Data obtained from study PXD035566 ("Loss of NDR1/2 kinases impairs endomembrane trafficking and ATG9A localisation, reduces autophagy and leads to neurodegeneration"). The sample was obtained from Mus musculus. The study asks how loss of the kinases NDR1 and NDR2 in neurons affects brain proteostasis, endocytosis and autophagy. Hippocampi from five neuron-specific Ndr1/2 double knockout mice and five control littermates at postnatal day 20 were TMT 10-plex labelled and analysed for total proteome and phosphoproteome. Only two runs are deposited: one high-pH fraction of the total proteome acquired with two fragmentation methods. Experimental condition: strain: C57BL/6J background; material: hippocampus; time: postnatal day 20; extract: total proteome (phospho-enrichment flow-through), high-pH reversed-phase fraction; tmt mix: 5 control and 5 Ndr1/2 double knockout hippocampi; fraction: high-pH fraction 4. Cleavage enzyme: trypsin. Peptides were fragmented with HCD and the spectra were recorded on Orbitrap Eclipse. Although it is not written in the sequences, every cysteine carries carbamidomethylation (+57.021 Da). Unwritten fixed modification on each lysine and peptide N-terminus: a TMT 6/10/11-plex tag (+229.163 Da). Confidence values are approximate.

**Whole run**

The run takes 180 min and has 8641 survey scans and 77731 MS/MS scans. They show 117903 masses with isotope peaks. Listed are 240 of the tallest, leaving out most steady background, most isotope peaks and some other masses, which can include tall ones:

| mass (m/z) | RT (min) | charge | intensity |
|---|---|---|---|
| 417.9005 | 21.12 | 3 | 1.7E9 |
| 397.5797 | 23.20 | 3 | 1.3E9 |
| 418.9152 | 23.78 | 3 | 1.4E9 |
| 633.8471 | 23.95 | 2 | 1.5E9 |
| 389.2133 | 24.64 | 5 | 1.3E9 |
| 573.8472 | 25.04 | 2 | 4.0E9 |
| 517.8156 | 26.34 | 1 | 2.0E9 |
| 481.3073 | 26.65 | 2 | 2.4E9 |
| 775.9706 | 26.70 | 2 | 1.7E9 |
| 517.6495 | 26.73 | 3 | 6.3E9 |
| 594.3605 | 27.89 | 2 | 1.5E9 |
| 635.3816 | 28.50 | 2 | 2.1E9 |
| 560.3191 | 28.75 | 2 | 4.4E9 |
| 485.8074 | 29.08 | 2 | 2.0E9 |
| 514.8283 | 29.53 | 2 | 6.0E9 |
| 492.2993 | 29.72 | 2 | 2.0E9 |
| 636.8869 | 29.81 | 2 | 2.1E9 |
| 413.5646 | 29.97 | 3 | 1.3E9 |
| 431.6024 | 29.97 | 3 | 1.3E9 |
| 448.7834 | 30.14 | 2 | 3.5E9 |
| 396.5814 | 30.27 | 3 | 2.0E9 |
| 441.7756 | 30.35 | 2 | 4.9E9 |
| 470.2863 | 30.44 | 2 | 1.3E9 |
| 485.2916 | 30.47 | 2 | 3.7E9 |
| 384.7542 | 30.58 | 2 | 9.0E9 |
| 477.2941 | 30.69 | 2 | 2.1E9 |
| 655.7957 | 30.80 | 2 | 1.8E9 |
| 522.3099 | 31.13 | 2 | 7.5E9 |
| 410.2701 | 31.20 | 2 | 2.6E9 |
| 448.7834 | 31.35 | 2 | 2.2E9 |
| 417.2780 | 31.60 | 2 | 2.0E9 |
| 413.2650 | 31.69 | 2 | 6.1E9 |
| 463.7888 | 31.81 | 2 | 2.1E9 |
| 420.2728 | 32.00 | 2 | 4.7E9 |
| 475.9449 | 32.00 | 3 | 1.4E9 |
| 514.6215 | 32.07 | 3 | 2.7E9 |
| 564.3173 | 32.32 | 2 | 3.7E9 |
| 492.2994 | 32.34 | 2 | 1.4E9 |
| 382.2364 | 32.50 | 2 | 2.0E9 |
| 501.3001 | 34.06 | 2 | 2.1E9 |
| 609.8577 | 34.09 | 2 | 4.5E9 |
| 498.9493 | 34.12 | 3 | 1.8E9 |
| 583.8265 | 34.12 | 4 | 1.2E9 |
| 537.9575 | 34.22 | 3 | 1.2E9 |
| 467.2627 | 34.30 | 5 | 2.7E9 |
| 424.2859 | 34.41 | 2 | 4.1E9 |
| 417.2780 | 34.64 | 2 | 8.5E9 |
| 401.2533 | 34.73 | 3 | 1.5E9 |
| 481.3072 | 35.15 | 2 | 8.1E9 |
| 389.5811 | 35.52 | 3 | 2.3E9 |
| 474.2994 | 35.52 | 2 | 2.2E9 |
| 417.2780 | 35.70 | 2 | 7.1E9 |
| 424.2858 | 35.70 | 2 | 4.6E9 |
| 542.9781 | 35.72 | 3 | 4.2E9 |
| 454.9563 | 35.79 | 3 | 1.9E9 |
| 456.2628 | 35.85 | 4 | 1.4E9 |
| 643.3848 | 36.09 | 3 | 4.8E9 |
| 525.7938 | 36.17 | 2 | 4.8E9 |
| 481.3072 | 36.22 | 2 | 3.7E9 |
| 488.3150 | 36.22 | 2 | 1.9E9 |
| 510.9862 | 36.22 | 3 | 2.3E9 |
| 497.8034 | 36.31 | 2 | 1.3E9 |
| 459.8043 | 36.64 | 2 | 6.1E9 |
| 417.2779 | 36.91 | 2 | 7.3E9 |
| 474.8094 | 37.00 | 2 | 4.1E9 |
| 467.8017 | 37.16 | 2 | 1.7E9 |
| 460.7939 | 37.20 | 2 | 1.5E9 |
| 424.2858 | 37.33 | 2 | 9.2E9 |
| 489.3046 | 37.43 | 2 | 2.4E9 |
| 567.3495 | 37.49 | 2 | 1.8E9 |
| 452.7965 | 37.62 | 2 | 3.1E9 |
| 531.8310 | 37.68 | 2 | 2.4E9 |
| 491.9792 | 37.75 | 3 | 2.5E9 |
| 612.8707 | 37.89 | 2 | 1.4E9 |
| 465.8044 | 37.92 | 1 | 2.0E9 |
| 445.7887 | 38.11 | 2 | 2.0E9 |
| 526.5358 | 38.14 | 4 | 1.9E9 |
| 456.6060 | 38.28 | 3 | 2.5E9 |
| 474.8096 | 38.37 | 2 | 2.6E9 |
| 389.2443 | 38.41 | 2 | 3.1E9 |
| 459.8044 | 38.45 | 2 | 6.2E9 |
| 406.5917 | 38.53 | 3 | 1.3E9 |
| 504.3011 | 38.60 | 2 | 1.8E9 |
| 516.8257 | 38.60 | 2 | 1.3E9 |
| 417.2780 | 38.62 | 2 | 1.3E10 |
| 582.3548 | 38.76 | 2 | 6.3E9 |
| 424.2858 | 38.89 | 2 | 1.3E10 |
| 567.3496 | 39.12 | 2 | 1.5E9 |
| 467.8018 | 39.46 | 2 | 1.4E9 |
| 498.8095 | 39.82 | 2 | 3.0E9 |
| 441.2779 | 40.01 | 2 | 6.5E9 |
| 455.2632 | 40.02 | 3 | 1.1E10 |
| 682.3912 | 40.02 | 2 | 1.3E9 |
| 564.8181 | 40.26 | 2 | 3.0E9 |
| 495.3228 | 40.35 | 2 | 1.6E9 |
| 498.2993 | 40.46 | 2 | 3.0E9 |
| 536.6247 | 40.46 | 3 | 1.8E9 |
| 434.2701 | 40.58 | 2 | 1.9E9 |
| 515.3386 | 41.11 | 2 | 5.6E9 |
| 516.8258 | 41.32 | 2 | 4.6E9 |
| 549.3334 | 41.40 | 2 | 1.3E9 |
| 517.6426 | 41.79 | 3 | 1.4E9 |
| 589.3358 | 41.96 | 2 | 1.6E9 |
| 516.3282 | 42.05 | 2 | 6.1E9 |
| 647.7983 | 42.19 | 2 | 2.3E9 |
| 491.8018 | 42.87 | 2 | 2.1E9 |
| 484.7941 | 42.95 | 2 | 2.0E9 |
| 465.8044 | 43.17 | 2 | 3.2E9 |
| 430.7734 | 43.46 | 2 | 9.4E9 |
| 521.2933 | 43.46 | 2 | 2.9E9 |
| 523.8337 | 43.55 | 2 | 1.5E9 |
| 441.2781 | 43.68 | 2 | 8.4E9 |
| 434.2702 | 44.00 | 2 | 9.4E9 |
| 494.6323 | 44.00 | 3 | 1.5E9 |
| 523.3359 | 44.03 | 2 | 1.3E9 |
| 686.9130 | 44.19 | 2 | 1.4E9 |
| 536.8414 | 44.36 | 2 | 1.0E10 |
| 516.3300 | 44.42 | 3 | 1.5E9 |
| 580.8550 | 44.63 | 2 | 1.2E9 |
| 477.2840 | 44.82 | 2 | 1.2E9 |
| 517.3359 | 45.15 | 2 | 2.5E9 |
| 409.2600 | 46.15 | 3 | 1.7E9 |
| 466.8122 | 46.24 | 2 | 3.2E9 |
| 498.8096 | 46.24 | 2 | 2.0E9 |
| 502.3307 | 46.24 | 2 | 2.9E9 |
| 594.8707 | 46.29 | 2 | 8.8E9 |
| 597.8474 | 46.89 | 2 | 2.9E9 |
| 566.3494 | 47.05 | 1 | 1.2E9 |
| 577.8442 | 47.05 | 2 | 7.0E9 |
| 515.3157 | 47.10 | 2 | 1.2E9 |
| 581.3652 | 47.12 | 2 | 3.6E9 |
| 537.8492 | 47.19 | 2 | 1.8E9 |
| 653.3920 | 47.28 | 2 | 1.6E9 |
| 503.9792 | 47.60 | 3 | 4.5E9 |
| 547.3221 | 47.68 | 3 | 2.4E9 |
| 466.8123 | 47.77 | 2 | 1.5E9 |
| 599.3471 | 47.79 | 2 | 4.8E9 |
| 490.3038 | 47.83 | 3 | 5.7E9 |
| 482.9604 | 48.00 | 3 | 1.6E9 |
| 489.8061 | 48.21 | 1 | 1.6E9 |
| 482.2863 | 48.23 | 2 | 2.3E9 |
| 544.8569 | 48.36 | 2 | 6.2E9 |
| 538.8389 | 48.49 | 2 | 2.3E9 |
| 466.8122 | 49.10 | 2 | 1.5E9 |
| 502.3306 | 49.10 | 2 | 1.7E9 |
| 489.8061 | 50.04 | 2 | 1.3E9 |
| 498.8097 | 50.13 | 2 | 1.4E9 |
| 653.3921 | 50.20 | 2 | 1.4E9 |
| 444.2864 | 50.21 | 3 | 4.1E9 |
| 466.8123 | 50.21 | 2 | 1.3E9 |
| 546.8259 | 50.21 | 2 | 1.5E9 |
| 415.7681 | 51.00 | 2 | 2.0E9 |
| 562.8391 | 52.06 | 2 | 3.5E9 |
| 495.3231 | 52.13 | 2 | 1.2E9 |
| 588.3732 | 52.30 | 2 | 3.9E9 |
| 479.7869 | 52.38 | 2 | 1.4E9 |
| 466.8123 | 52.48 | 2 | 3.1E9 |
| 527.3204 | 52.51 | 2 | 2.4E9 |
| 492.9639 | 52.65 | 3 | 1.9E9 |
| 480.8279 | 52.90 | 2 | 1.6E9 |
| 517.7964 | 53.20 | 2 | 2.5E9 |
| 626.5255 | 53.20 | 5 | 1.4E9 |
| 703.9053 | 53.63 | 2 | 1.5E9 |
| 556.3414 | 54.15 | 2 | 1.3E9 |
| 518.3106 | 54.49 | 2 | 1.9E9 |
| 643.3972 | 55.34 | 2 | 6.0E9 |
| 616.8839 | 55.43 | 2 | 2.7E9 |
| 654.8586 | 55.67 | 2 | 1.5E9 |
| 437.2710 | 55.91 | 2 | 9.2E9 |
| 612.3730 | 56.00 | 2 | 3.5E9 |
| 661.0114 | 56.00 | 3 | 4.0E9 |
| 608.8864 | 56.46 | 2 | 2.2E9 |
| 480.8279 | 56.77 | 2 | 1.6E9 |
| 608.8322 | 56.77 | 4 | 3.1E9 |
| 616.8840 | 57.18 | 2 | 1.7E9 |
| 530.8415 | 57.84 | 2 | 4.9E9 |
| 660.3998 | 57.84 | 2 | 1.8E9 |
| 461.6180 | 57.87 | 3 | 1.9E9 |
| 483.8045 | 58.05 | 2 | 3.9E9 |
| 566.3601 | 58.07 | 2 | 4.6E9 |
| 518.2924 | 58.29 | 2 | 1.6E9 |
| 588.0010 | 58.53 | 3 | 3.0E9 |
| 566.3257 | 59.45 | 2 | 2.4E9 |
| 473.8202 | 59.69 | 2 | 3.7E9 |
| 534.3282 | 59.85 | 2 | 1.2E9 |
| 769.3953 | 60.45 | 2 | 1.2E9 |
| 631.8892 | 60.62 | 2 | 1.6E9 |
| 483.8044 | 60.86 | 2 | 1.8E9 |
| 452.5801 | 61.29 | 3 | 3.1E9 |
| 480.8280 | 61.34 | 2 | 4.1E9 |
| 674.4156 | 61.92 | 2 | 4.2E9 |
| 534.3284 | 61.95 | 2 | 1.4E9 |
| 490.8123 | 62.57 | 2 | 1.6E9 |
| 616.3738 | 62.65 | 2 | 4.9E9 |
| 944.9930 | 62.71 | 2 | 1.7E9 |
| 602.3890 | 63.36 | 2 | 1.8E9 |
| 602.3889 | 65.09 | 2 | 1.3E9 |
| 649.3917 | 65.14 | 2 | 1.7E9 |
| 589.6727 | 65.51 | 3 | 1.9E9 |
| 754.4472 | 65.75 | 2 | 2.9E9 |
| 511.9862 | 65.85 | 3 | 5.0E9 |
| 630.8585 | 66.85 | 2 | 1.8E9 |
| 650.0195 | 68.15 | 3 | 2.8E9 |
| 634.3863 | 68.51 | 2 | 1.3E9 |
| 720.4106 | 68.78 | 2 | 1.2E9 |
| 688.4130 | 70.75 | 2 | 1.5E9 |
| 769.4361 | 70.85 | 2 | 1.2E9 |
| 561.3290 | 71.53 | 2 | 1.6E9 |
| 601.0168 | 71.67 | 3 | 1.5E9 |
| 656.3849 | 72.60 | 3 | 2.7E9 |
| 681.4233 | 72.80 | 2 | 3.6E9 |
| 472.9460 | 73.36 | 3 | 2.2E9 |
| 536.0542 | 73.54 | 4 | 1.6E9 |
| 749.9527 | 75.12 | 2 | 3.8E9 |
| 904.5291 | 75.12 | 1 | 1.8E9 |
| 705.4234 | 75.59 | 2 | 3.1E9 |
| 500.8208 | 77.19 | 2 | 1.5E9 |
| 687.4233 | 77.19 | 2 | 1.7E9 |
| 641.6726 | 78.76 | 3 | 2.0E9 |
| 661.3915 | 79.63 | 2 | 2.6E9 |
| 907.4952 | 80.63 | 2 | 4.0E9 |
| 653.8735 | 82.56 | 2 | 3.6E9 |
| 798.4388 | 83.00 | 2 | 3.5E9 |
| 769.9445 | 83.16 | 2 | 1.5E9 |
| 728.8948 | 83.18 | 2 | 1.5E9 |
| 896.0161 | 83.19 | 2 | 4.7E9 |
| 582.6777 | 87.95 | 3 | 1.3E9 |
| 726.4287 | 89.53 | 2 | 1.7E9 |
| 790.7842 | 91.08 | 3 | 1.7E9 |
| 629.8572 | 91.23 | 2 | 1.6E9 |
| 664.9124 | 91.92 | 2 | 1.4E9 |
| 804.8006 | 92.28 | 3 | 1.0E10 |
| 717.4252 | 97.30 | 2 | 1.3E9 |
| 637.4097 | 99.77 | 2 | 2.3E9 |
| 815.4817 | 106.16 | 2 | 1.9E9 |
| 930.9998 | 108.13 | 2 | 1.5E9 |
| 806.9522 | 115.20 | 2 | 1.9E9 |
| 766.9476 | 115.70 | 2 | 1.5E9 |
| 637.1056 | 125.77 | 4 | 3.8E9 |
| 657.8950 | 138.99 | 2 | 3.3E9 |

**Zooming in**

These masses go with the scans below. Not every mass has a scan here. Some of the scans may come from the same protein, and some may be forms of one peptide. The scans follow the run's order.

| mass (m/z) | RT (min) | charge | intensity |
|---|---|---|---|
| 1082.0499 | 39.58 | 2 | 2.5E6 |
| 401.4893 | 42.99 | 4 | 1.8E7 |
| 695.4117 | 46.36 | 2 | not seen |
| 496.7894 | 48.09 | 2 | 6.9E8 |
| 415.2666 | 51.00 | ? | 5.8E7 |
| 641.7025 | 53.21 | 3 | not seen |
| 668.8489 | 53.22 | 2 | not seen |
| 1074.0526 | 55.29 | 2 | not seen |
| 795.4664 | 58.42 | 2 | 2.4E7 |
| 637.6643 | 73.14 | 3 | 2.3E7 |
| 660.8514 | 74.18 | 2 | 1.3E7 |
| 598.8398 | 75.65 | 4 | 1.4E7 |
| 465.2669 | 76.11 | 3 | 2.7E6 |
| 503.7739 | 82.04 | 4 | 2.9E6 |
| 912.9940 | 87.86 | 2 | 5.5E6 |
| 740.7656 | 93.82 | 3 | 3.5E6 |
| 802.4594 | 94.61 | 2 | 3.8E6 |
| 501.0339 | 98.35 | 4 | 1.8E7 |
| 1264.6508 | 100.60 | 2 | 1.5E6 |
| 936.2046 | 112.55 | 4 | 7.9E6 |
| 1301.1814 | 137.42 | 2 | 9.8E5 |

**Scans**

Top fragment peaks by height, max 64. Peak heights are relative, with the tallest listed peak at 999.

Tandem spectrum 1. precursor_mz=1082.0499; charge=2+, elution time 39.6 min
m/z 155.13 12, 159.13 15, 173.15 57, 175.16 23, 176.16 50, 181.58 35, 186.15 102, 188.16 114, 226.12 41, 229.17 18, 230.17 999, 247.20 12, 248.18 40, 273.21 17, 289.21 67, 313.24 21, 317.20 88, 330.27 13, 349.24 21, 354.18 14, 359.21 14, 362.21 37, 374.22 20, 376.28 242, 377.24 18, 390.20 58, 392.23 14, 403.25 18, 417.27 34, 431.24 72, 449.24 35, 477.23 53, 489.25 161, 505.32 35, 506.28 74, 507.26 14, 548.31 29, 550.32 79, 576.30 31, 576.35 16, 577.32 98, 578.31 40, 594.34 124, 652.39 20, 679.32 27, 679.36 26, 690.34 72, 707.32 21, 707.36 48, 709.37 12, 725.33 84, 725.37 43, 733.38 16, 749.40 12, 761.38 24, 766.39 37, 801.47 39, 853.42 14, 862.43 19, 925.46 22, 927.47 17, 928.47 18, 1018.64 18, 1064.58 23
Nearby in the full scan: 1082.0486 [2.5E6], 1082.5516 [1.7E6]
Likeliest peptide: CSVNATPQQM[+15.9949]PQAEK - 0.99
Protein: Presequence protease, mitochondrial (Pitrm1, Q8K411)
Peak labels: 230.17: tag ion; 376.28: y1; 690.34: b4; 390.20: b1; 477.23: b2; 801.47: y5; 362.21: a1; 505.32: y2; 449.24: a2; 576.30: b3; 548.31: a3; 761.38: b5; 862.43: b6; 733.38: a5; 576.35: y3

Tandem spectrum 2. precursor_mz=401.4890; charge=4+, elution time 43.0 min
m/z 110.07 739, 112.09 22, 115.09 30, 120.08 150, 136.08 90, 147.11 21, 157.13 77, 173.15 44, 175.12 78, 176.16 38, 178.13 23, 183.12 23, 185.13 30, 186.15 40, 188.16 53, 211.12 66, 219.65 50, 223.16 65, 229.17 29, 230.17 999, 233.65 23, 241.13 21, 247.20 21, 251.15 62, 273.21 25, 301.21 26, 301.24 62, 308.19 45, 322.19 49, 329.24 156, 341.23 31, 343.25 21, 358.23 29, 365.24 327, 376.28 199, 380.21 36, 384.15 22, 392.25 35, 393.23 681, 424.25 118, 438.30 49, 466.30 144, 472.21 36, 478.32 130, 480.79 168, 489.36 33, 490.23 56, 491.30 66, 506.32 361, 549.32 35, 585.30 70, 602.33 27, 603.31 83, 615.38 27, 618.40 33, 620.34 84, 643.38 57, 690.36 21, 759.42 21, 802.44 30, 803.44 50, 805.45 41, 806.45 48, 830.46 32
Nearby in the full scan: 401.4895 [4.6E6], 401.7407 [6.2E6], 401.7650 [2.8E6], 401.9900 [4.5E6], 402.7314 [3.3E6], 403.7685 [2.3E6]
Likeliest peptide: YLHLAREDK - 0.99
Protein: Presequence protease, mitochondrial (Pitrm1, Q8K411)
Peak labels: 230.17: tag ion; 110.07: Imm-H; 393.23: b1; 506.32: b2; 365.24: a1; 376.28: y1; 480.79: y6(2+); 478.32: a2; 424.25: y5(2+); 136.08: Imm-Y; 620.34: y3; 157.13: internal LA-28; 491.30: y2; 223.16: internal LH-28; 251.15: internal LH; 643.38: b3; 322.19: b3(2+); 472.21: internal ARED; 380.21: y4-17(2+); 549.32: y7(2+); 830.46: y5-17; 341.23: internal LAR; 185.13: internal LA; 615.38: a3; 602.33: y3-18; 112.09: Imm-R-17; 759.42: y4-17

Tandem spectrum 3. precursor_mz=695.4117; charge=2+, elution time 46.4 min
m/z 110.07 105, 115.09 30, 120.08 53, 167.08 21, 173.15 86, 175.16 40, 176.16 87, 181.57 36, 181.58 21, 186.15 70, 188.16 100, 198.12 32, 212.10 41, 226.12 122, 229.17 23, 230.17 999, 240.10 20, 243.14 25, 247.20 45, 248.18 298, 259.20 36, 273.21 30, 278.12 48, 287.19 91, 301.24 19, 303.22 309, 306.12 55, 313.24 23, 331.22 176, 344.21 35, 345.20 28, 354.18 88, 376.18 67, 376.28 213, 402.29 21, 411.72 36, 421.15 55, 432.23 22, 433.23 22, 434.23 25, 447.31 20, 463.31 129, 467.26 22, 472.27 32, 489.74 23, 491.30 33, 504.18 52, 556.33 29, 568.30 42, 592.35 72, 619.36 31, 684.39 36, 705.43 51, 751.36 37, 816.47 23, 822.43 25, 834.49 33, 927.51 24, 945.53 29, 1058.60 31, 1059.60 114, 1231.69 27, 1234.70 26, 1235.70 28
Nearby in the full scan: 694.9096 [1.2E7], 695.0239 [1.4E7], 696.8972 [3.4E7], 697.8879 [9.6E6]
Likeliest peptide: unknown
A peptide near this m/z would explain some peaks: TPQQLESK/2 at m/z 694.91, with 376.28: y1; 463.31: y2; 556.33: b3; 592.35: y3; 684.39: b4; 705.43: y4; 1058.60: y7

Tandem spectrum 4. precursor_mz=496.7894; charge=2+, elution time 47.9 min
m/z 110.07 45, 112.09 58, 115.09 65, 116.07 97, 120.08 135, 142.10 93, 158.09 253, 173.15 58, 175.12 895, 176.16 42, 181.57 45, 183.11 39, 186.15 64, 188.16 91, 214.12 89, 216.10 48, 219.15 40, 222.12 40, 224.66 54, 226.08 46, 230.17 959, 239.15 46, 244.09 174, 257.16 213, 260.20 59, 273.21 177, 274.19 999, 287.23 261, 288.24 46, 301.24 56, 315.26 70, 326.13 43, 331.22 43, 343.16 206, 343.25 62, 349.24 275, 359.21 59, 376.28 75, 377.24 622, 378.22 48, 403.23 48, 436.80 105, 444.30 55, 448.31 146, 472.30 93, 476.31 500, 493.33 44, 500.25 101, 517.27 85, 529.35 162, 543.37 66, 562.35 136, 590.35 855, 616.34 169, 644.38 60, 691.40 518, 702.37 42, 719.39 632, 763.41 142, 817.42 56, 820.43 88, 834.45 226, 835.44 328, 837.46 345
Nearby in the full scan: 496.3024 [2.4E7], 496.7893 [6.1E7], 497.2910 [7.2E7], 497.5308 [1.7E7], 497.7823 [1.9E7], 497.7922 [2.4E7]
Likeliest peptide: FVAGDVR - 0.75
Protein: Immunoglobulin superfamily member 2 (Cd101, A8E0Y8), if the peptide is right
Peak labels: 274.19: y2; 230.17: tag ion; 175.12: y1; 719.39: b5; 377.24: b1; 691.40: a5; 476.31: b2; 349.24: a1; 158.09: y1-17; 257.16: y2-17; 343.16: internal VAGD; 244.09: internal AGD; 616.34: y6; 448.31: a2; 120.08: Imm-F; 500.25: y5-17; 517.27: y5; 112.09: Imm-R-17

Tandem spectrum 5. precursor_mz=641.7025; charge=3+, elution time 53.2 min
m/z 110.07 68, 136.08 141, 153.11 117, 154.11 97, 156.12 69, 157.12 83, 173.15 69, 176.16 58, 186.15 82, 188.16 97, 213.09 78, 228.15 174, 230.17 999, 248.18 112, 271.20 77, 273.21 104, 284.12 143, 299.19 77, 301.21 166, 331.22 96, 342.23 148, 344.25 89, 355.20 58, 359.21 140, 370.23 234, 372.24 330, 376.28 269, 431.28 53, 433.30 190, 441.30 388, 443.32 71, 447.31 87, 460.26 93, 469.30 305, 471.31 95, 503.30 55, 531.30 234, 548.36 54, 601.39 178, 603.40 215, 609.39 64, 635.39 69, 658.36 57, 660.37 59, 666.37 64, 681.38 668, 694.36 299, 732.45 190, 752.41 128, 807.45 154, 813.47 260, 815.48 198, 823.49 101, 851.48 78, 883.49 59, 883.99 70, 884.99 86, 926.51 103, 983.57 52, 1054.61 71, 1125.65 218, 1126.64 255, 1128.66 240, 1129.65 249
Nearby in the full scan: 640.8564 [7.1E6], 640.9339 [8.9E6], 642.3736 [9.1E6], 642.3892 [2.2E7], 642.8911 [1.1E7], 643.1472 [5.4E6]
Likeliest peptide: ETAYIVERPSTAK - 0.99
Protein: Bcl-2-associated transcription factor 1 (Bclaf1, Q8K019)
Peak labels: 230.17: tag ion; 694.36: b4; 376.28: y1; 531.30: b3; 732.45: y5; 807.45: b5; 136.08: Imm-Y; 359.21: b1; 331.22: a1; 460.26: b2; 447.31: y2; 635.39: y4; 666.37: a4; 503.30: a3; 548.36: y3

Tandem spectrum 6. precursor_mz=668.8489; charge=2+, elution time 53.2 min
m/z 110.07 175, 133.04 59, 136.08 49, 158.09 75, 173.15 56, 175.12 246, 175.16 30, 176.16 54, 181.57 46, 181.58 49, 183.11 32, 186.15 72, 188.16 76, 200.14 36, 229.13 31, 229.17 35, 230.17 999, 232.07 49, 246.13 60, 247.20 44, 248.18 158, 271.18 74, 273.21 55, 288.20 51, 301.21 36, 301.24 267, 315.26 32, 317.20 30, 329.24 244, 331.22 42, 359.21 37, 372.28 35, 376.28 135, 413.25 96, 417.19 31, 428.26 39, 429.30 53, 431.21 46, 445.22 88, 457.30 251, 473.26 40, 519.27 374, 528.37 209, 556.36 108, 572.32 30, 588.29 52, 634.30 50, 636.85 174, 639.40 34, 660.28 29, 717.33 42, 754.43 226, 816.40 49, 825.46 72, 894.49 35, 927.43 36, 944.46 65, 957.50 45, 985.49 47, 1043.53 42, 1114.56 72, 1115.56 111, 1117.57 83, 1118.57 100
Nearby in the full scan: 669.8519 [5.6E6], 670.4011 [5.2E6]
Likeliest peptide: VQVM[+15.9949]DACLR - 0.99
Protein: RING-box protein 2 (Rnf7, Q9WTZ1)
Peak labels: 230.17: tag ion; 519.27: y4; 301.24: a1; 457.30: b2; 175.12: y1; 329.24: b1; 754.43: b5-64; 528.37: a3; 636.85: parent-64(2+); 556.36: b3; 158.09: y1-17; 271.18: y2-17; 825.46: b6-64; 944.46: y8-64; 133.04: Imm-C(cam); 429.30: a2; 288.20: y2; 634.30: y5; 816.40: y7-64; 985.49: b7-64; 431.21: y3-17; 717.33: y6-64; 639.40: b4-64

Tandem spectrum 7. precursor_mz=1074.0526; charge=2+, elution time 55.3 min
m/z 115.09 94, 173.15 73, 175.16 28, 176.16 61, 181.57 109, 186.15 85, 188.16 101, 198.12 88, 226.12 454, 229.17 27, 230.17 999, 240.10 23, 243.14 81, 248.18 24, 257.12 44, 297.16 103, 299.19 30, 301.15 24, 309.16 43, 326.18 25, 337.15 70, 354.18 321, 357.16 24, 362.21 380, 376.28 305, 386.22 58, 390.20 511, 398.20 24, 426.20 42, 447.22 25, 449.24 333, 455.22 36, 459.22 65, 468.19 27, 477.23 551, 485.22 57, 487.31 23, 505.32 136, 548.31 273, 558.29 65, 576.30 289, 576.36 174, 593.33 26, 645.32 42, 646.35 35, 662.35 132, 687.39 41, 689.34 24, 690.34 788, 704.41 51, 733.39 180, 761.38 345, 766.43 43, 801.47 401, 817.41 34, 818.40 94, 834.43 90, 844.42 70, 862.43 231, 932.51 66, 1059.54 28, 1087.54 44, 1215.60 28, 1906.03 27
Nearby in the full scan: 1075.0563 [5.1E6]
Compared with scan 1, this peptide measures about 15.99 Da lighter. The peaks in common include scan 1's b3, b4, b5, b6, y1, y2, y3 and y5.
Likeliest peptide: CSVNATPQQMPQAEK - 0.99
Protein: Presequence protease, mitochondrial (Pitrm1, Q8K411)
Peak labels: 230.17: tag ion; 690.34: b4; 477.23: b2; 390.20: b1; 226.12: internal PQ; 801.47: y5; 362.21: a1; 761.38: b5; 449.24: a2; 354.18: internal PQQ; 376.28: y1; 576.30: b3; 548.31: a3; 862.43: b6; 733.39: a5; 576.36: y3; 505.32: y2; 662.35: a4; 297.16: internal PQA; 834.43: a6; 198.12: internal PQ-28; 844.42: b6-18; 932.51: y6; 459.22: b2-18; 558.29: b3-18; 485.22: internal PQQM; 704.41: y4; 1087.54: b8; 257.12: internal QQ; 426.20: internal PQAE; 687.39: y4-17; 455.22: internal TPQQ; 1059.54: a8; 1215.60: b9; 398.20: internal ATPQ; 301.15: internal SVN; 357.16: internal QMP; 487.31: y2-18

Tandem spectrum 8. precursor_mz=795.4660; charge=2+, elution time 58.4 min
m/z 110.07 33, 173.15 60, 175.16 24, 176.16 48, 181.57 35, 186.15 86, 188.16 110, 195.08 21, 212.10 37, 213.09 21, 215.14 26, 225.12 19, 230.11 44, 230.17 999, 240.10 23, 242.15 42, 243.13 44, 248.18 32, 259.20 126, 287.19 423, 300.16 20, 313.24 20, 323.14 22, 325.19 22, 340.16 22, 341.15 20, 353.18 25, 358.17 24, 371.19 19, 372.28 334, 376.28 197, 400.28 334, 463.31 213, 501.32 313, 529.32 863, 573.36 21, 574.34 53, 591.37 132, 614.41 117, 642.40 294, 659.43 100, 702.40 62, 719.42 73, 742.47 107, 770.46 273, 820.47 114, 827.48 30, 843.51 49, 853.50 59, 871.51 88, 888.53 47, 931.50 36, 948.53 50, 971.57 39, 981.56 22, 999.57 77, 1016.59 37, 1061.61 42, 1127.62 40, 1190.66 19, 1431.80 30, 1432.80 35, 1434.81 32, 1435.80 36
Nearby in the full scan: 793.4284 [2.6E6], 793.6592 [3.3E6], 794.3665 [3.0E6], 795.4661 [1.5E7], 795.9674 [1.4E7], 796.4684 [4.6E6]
Likeliest peptide: GLELQTQQSK - 0.99
Protein: Presequence protease, mitochondrial (Pitrm1, Q8K411)
Peak labels: 230.17: tag ion; 529.32: b3; 287.19: b1; 372.28: a2; 400.28: b2; 501.32: a3; 642.40: b4; 770.46: b5; 463.31: y2; 376.28: y1; 591.37: y3; 259.20: a1; 614.41: a4; 820.47: y5; 742.47: a5; 871.51: b6; 999.57: b7; 719.42: y4; 702.40: y4-17; 853.50: b6-18; 574.34: y3-17; 948.53: y6; 843.51: a6; 243.13: internal LE; 230.11: internal QT; 1061.61: y7; 242.15: internal LQ; 1127.62: b8; 971.57: a7; 212.10: internal QT-18; 931.50: y6-17; 215.14: internal LE-28; 353.18: internal ELQ-18; 358.17: internal QTQ; 981.56: b7-18; 340.16: internal QTQ-18; 573.36: y3-18; 1190.66: y8; 225.12: internal LE-18; 371.19: internal ELQ

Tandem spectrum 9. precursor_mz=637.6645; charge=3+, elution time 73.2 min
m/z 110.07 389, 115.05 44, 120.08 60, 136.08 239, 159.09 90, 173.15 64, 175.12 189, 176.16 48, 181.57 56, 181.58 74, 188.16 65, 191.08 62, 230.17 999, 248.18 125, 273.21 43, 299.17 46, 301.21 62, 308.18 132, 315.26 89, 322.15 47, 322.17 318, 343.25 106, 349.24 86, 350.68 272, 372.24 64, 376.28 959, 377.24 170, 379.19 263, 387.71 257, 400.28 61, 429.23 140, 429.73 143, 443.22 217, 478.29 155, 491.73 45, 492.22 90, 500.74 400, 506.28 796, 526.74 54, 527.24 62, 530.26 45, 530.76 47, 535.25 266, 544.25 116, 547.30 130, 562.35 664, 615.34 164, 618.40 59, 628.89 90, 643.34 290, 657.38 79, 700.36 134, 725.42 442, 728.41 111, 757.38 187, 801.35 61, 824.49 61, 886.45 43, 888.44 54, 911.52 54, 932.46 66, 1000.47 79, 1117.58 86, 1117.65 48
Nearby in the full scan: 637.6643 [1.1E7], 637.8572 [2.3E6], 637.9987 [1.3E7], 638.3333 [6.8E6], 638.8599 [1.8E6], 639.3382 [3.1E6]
Likeliest peptide: FEHGGQDSVYWK - 0.99
Protein: F-box only protein 2 (Fbxo2, Q80UW2)
Peak labels: 230.17: tag ion; 376.28: y1; 506.28: b2; 562.35: y2; 725.42: y3; 500.74: b7(2+); 110.07: Imm-H; 322.17: b3(2+); 643.34: b3; 350.68: b4(2+); 535.25: b8-18(2+); 379.19: b5(2+); 136.08: Imm-Y; 443.22: b6(2+); 757.38: b5; 377.24: b1; 615.34: a3; 478.29: a2; 700.36: b4; 544.25: b8(2+); 159.09: Imm-W; 492.22: b7-17(2+); 349.24: a1; 1000.47: b7; 824.49: y4; 120.08: Imm-F; 911.52: y5; 491.73: b7-18(2+); 115.05: internal GG
Probably co-isolated: LGVNDCVLR/2 at m/z 637.86, with 175.12: y1; 400.28: b2; 547.30: y4; 728.41: b5; 888.44: b6; 932.46: y8

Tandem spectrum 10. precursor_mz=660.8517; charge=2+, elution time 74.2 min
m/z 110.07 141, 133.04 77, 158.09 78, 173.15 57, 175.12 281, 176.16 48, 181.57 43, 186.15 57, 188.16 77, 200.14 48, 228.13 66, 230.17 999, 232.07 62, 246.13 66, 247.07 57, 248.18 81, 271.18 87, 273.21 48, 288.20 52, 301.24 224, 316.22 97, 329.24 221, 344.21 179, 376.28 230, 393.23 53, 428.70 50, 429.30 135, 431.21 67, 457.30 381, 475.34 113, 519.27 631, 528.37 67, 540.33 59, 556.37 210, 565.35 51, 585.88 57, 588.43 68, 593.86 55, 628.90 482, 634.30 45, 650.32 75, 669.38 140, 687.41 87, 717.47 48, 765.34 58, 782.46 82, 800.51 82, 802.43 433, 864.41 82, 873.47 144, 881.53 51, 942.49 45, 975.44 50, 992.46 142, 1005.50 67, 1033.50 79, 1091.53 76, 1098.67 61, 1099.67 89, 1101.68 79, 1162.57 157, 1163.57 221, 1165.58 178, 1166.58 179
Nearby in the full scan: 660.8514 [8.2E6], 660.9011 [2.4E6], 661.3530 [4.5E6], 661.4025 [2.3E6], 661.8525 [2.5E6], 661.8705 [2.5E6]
Relative to scan 6, this peptide measures about 15.99 Da lighter. Shared peaks include scan 6's b1, b2, b3, y1, y2, y4 and y5.
Likeliest peptide: VQVMDACLR - 0.99
Protein: RING-box protein 2 (Rnf7, Q9WTZ1)
Peak labels: 230.17: tag ion; 519.27: y4; 802.43: b5; 457.30: b2; 175.12: y1; 301.24: a1; 329.24: b1; 556.37: b3; 873.47: b6; 992.46: y8; 429.30: a2; 271.18: y2-17; 687.41: b4; 864.41: y7; 1033.50: b7; 158.09: y1-17; 133.04: Imm-C(cam); 431.21: y3-17; 1005.50: a7; 528.37: a3; 228.13: internal QV; 232.07: internal AC; 765.34: y6; 247.07: internal MD; 288.20: y2; 975.44: y8-17; 200.14: internal QV-28; 634.30: y5

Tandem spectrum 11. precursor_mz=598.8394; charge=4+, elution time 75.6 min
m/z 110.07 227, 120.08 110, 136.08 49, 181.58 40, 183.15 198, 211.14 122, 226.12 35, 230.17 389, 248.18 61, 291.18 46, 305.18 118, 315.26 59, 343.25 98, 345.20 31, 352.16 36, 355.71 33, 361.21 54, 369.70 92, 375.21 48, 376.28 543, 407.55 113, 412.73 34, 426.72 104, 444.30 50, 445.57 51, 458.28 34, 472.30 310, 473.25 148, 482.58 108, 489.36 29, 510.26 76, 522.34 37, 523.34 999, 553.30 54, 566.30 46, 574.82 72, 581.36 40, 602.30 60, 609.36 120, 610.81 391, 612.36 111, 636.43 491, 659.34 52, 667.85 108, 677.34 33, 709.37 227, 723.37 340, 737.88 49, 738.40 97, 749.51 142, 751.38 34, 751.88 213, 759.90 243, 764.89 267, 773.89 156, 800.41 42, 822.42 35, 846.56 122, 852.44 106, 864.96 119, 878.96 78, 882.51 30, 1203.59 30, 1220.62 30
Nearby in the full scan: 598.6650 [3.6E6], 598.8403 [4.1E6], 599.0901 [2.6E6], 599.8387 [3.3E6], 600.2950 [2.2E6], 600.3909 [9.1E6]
Likeliest peptide: LEHENPRDPQTPLIFK - 0.99
Protein: Presequence protease, mitochondrial (Pitrm1, Q8K411)
Peak labels: 523.34: y2; 376.28: y1; 636.43: y3; 610.81: b8(2+); 230.17: tag ion; 723.37: b10(2+); 472.30: b2; 764.89: b11-18(2+); 110.07: Imm-H; 183.15: internal PL-28; 773.89: b11(2+); 749.51: y4; 211.14: internal PL; 846.56: y5; 609.36: b3; 305.18: b3(2+); 407.55: b8(3+); 120.08: Imm-F; 482.58: b10(3+); 852.44: b5; 426.72: b5(2+); 343.25: b1; 738.40: b4; 369.70: b4(2+); 878.96: b13(2+); 602.30: b8-17(2+); 315.26: a1; 553.30: b7(2+); 659.34: b9(2+); 444.30: a2; 581.36: a3; 226.12: internal PQ; 822.42: b12(2+); 1203.59: b8-17; 1220.62: b8

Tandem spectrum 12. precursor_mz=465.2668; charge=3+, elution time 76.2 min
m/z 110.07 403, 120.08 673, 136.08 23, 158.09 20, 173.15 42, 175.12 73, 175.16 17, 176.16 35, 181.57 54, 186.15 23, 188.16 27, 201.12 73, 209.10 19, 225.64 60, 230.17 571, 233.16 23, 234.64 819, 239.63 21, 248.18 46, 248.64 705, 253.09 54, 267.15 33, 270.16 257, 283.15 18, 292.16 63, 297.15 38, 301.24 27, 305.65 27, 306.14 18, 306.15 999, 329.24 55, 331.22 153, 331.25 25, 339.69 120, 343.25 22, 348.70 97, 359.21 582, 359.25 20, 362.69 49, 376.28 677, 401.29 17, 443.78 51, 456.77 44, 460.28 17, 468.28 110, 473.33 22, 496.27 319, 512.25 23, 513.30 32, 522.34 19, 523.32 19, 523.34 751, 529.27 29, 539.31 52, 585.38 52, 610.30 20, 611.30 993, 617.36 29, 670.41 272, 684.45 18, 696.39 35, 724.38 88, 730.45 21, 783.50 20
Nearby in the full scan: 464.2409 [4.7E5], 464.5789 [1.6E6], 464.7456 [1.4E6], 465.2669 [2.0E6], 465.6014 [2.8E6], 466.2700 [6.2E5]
Likeliest peptide: EHDLFFK - 0.99
Protein: Phospholipid-transporting ATPase IF (Atp11b, Q6DFW5)
Peak labels: 306.15: b3(2+); 611.30: b3; 523.34: y2; 248.64: b2(2+); 376.28: y1; 120.08: Imm-F; 359.21: b1; 230.17: tag ion; 110.07: Imm-H; 496.27: b2; 670.41: y3; 331.22: a1; 468.28: a2; 724.38: b4; 253.09: internal HD; 362.69: b4(2+); 297.15: b3-18(2+); 696.39: a4; 239.63: b2-18(2+); 783.50: y4; 359.25: y1-17

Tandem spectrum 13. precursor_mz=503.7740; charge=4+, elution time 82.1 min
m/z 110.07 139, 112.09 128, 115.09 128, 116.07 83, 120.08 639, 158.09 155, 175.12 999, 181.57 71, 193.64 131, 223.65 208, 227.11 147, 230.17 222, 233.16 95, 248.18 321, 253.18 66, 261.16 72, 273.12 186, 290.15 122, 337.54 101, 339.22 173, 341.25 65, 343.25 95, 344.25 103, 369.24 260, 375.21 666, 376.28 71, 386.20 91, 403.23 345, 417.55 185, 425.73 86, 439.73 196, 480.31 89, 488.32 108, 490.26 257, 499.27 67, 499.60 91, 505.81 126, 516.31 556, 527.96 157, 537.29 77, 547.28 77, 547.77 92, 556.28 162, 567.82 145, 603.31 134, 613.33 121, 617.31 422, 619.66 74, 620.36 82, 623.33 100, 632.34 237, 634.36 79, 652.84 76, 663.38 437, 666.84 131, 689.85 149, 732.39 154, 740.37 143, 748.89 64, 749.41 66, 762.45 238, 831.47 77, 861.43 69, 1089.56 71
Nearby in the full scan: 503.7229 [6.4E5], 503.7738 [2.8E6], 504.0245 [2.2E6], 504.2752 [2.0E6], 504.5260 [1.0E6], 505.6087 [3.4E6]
Likeliest peptide: RFTDEESRVFLLDR - 0.99
Protein: Bcl-2-associated transcription factor 1 (Bclaf1, Q8K019)
Peak labels: 175.12: y1; 375.21: b4(2+); 120.08: Imm-F; 516.31: y4; 663.38: y5; 617.31: b8-17(2+); 403.23: y3; 762.45: y6; 632.34: y10(2+); 230.17: tag ion; 439.73: b5(2+); 273.12: y2-17; 417.55: b8(3+); 158.09: y1-17; 732.39: b4-17; 689.85: y11(2+); 567.82: y9(2+); 740.37: y12(2+); 193.64: b1(2+); 666.84: b9-17(2+); 112.09: Imm-R-17; 290.15: y2; 613.33: b13(3+); 623.33: y10-18(2+); 233.16: internal FL-28; 547.77: b7(2+); 386.20: y3-17; 499.60: b10(3+); 537.29: b11(3+); 261.16: internal FL; 861.43: b5-17; 499.27: parent-18(4+); 749.41: b4; 748.89: b10(2+)

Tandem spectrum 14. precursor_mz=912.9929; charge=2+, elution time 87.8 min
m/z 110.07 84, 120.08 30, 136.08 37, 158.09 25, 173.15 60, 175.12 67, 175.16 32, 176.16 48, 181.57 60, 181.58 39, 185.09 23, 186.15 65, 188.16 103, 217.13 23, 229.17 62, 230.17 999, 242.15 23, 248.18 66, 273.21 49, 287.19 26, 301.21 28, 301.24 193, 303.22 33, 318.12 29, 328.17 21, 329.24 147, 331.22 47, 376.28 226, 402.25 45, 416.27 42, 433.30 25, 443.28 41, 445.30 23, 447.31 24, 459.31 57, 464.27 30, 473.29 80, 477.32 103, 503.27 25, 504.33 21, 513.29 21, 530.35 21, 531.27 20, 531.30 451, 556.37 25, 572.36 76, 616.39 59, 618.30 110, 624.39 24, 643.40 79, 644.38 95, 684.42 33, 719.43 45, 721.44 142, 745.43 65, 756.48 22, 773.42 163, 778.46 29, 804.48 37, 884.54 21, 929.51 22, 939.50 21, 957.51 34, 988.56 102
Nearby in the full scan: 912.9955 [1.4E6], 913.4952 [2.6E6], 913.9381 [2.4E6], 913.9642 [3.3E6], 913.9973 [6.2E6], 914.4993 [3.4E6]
Likeliest peptide: VSDIEPSM[+15.9949]PFTK - 0.99
Protein: Presequence protease, mitochondrial (Pitrm1, Q8K411)
Peak labels: 230.17: tag ion; 531.30: b3; 376.28: y1; 301.24: a1; 773.42: b5; 329.24: b1; 721.44: y4; 477.32: y2; 988.56: y7-64; 644.38: b4; 745.43: a5; 616.39: a4; 459.31: y2-18; 416.27: b2; 804.48: y5-64; 957.51: b7; 120.08: Imm-F; 624.39: y3; 929.51: a7; 939.50: b7-18; 513.29: b3-18

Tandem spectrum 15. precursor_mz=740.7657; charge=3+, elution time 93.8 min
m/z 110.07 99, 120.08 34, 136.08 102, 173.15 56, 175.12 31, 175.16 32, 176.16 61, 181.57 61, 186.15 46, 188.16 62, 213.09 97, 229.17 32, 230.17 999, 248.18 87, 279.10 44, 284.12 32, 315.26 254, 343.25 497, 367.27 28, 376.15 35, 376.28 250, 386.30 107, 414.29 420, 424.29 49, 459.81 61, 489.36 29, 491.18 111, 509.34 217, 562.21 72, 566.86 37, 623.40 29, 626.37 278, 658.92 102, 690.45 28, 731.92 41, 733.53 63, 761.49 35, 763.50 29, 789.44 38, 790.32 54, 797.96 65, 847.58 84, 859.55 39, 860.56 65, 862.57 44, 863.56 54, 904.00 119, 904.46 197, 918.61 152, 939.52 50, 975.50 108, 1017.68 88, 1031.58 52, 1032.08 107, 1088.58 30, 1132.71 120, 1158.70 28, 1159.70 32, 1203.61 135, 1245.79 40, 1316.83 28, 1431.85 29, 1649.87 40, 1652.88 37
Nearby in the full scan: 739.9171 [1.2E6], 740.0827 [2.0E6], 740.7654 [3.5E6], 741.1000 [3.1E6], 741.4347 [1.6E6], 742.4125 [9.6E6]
Likeliest peptide: IADPTLAEM[+31.9898]GKNLK - 0.35
Protein: Pyridoxal-dependent decarboxylase domain-containing protein 1 (Pdxdc1, Q99K01), if the peptide is right
Peak labels: 230.17: tag ion; 343.25: b1; 414.29: b2; 626.37: b4; 315.26: a1; 376.28: y1; 509.34: y5(2+); 1203.61: b9; 904.00: y12(2+); 386.30: a2; 1017.68: y5; 797.96: y10(2+); 939.52: y13(2+); 284.12: internal ADP; 489.36: y2

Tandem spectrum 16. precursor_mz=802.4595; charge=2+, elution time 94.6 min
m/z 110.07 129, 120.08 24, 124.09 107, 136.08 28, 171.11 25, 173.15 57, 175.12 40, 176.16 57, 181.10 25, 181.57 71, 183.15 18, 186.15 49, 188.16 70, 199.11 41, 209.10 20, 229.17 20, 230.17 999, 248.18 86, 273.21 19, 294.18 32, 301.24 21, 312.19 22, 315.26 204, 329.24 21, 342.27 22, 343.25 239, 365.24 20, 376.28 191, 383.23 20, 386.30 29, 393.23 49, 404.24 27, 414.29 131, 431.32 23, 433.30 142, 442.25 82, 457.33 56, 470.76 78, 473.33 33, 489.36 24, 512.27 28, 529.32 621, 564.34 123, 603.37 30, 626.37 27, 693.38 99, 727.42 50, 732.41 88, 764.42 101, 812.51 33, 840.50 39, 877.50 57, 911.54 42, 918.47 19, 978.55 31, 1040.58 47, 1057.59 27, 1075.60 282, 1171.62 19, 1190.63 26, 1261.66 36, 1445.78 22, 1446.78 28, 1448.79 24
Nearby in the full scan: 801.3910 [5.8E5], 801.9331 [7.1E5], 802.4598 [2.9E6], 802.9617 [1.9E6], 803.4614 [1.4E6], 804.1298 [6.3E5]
Likeliest peptide: IADPTLAEMGK - 0.99
Protein: Pyridoxal-dependent decarboxylase domain-containing protein 1 (Pdxdc1, Q99K01)
Peak labels: 230.17: tag ion; 529.32: b3; 1075.60: y8; 343.25: b1; 315.26: a1; 376.28: y1; 433.30: y2; 414.29: b2; 564.34: y3; 764.42: y5; 693.38: y4; 877.50: y6; 727.42: b5; 1040.58: b8; 911.54: b7; 199.11: internal PT; 840.50: b6; 1261.66: y10; 812.51: a6; 294.18: internal PTL-18; 978.55: y7; 386.30: a2; 512.27: internal PTLAE; 1057.59: y8-18; 626.37: b4; 1190.63: y9; 181.10: internal PT-18; 171.11: internal PT-28; 312.19: internal PTL; 383.23: internal PTLA; 1171.62: b9

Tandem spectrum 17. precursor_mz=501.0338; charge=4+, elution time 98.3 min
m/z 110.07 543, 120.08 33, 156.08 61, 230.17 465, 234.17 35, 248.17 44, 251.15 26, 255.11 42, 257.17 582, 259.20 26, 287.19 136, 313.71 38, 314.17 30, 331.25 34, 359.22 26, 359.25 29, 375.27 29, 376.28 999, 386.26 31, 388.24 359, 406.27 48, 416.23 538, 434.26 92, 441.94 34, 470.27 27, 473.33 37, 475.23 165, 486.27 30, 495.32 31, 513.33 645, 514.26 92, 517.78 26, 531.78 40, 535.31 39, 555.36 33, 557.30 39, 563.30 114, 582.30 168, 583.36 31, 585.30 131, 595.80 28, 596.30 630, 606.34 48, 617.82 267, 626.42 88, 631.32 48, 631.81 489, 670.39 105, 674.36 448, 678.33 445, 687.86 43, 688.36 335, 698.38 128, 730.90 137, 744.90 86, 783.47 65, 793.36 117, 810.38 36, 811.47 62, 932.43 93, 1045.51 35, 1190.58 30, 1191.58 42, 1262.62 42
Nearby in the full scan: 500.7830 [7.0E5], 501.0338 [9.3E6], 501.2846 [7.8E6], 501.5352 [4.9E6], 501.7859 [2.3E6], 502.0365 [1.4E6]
Likeliest peptide: GFEDDRIEALLHK - 0.99
Protein: Presequence protease, mitochondrial (Pitrm1, Q8K411)
Peak labels: 376.28: y1; 513.33: y2; 596.30: b8(2+); 257.17: y2(2+); 110.07: Imm-H; 631.81: b9(2+); 230.17: tag ion; 678.33: b4; 688.36: b10(2+); 475.23: b6(2+); 287.19: b1; 793.36: b5; 563.30: b3; 932.43: b6-17; 514.26: internal DRIE; 434.26: b2; 626.42: y3; 744.90: b11(2+); 406.27: a2; 1262.62: b9; 1191.58: b8; 531.78: b7(2+); 535.31: a3; 313.71: y3(2+); 1045.51: b7-17; 441.94: y9(3+); 120.08: Imm-F; 495.32: y2-18; 314.17: internal IEA; 359.25: y1-17; 470.27: internal RIEA; 251.15: internal LH; 259.20: a1

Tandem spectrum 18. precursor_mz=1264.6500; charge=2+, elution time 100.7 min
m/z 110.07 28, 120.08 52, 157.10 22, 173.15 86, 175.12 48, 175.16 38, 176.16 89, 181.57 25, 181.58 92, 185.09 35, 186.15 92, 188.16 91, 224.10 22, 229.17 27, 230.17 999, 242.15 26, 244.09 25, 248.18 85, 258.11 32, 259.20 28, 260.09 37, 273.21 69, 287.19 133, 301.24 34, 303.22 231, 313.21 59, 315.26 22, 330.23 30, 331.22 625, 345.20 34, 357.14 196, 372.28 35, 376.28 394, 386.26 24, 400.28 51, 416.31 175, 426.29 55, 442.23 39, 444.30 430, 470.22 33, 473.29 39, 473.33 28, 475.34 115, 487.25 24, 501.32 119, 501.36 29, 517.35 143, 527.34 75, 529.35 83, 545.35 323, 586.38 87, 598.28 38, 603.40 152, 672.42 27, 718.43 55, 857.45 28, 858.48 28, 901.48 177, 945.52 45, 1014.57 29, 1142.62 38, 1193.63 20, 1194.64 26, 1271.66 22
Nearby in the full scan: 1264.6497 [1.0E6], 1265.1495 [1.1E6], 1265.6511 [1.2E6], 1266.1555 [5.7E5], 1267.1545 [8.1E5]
Likeliest peptide: TLTPSGDLQETFSGM[+15.9949]DQVK - 0.99
Protein: Presequence protease, mitochondrial (Pitrm1, Q8K411)
Peak labels: 230.17: tag ion; 331.22: b1; 444.30: b2; 376.28: y1; 545.35: b3; 303.22: a1; 357.14: internal PSGD; 901.48: b7; 416.31: a2; 603.40: y3; 517.35: a3; 475.34: y2; 586.38: y3-17; 527.34: b3-18; 718.43: y4; 426.29: b2-18; 120.08: Imm-F; 945.52: y7-64; 598.28: internal PSGDLQ; 1142.62: b9; 260.09: internal SGD; 185.09: internal PS; 470.22: internal PSGDL; 258.11: internal QE; 1014.57: b8; 858.48: y6-64; 1194.64: y9-64 isotope; 242.15: internal LQ; 244.09: internal DQ; 157.10: internal PS-28; 1271.66: b10; 1193.63: y9-64

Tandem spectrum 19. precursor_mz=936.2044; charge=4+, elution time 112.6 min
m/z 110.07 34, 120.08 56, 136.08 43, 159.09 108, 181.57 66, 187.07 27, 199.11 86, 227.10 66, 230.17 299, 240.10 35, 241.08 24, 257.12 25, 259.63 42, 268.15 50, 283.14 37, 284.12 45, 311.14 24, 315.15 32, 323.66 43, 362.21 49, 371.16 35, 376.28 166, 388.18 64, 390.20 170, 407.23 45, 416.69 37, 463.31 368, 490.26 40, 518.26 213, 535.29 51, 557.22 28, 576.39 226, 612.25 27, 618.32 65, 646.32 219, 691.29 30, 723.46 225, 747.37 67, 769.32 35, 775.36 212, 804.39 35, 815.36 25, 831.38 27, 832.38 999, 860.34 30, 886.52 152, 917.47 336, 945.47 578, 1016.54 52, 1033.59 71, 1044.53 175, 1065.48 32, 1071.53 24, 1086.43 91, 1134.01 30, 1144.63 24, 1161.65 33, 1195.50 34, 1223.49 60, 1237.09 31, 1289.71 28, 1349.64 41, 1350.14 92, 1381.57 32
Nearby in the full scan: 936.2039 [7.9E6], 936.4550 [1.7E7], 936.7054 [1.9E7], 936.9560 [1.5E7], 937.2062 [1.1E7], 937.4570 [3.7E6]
Likeliest peptide: CQQEGLVPEGSADEERDHWQQFYFLSK - 0.99
Protein: F-box only protein 2 (Fbxo2, Q80UW2)
Peak labels: 832.38: b5; 945.47: b6; 463.31: y2; 917.47: a6; 230.17: tag ion; 576.39: y3; 723.46: y4; 646.32: b3; 518.26: b2; 775.36: b4; 1044.53: b7; 390.20: b1; 376.28: y1; 886.52: y5; 159.09: Imm-W; 1350.14: y20(2+) isotope; 199.11: internal PE-28; 1033.59: y6; 747.37: a4; 227.10: internal PE; 618.32: a3; 120.08: Imm-F; 1016.54: a7; 362.21: a1; 284.12: internal PEG; 136.08: Imm-Y; 1349.64: y20(2+); 490.26: a2; 283.14: internal FY-28; 804.39: a5; 371.16: internal PEGS; 110.07: Imm-H; 1161.65: y7; 1065.48: b17(2+); 315.15: internal WQ; 1134.01: b18(2+); 557.22: internal PEGSAD; 1289.71: y8; 187.07: internal EG; 815.36: b5-17; 257.12: internal QQ; 1071.53: y14(2+); 1144.63: y7-17; 311.14: internal FY

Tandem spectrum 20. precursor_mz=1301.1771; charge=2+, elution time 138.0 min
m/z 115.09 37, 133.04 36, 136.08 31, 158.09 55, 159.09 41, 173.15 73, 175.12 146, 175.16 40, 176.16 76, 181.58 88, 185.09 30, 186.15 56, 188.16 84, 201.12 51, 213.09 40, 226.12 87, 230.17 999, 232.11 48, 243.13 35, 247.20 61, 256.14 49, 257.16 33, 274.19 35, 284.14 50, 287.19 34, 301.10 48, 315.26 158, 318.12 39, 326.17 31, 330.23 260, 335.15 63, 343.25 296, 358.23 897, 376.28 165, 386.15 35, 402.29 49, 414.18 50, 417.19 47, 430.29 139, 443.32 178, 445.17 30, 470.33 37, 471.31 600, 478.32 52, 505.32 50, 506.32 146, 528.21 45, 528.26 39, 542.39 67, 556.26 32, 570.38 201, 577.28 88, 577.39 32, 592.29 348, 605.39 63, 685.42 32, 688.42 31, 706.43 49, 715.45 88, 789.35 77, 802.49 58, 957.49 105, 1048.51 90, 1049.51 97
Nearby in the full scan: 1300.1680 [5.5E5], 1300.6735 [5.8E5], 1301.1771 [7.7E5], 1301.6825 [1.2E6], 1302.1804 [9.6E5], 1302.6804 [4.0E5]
Likeliest peptide: QLVPQCGLTVIDLEVDGTCVR - 0.90
Protein: Pyridoxal-dependent decarboxylase domain-containing protein 1 (Pdxdc1, Q99K01)
Peak labels: 230.17: tag ion; 358.23: b1; 471.31: b2; 592.29: y5; 330.23: a1; 570.38: b3; 443.32: a2; 175.12: y1; 1049.51: y9 isotope; 1048.51: y9; 226.12: internal PQ; 789.35: y7-17; 542.39: a3; 158.09: y1-17; 201.12: internal TV; 417.19: y3-17; 133.04: Imm-C(cam); 386.15: internal PQC; 243.13: internal LE; 274.19: y2; 257.16: y2-17; 556.26: internal PQCGL

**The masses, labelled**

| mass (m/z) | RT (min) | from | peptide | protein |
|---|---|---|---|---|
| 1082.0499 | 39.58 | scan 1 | CSVNATPQQM[+15.9949]PQAEK | Pitrm1 |
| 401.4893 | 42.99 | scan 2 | YLHLAREDK | Pitrm1 |
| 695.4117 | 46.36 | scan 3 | unknown | - |
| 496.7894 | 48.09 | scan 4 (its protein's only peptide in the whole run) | FVAGDVR (uncertain) | Cd101, if the peptide is right (rests on one peptide) |
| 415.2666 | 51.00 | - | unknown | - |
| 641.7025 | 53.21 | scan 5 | ETAYIVERPSTAK | Bclaf1 |
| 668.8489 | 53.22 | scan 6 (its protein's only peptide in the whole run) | VQVM[+15.9949]DACLR | Rnf7 (rests on one peptide) |
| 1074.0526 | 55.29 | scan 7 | CSVNATPQQMPQAEK | Pitrm1 |
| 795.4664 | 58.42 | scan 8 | GLELQTQQSK | Pitrm1 |
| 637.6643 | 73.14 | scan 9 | FEHGGQDSVYWK | Fbxo2 |
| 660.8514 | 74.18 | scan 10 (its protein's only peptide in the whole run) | VQVMDACLR | Rnf7 (rests on one peptide) |
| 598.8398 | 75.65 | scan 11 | LEHENPRDPQTPLIFK | Pitrm1 |
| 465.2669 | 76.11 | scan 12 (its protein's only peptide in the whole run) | EHDLFFK | Atp11b (rests on one peptide) |
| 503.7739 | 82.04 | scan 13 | RFTDEESRVFLLDR | Bclaf1 |
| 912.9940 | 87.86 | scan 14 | VSDIEPSM[+15.9949]PFTK | Pitrm1 |
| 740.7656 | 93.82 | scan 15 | IADPTLAEM[+31.9898]GKNLK (only a guess) | Pdxdc1, if the peptide is right |
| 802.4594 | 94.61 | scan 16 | IADPTLAEMGK | Pdxdc1 |
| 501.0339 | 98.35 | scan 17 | GFEDDRIEALLHK | Pitrm1 |
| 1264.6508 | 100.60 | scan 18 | TLTPSGDLQETFSGM[+15.9949]DQVK | Pitrm1 |
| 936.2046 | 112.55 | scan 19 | CQQEGLVPEGSADEERDHWQQFYFLSK | Fbxo2 |
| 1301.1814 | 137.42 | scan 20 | QLVPQCGLTVIDLEVDGTCVR | Pdxdc1 |

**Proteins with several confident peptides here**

- Scans 1, 2, 7, 8, 11, 14, 17 and 18: 7 peptides of Presequence protease, mitochondrial (Pitrm1, Q8K411). These scans cover residues 76-84, 184-199, 419-431, 541-550, 562-573, 729-747 and 780-794 of its 1036 residues.
- Scans 5 and 13: 2 peptides of Bcl-2-associated transcription factor 1 (Bclaf1, Q8K019). These scans cover residues 337-350 and 461-473 of its 919 residues.
- Scans 9 and 19: 2 peptides of F-box only protein 2 (Fbxo2, Q80UW2). These scans cover residues 96-122 and 270-281 of its 297 residues.
- Scans 16 and 20: 2 peptides of Pyridoxal-dependent decarboxylase domain-containing protein 1 (Pdxdc1, Q99K01). These scans cover residues 8-18 and 438-458 of its 787 residues. Scan 15 may belong here too.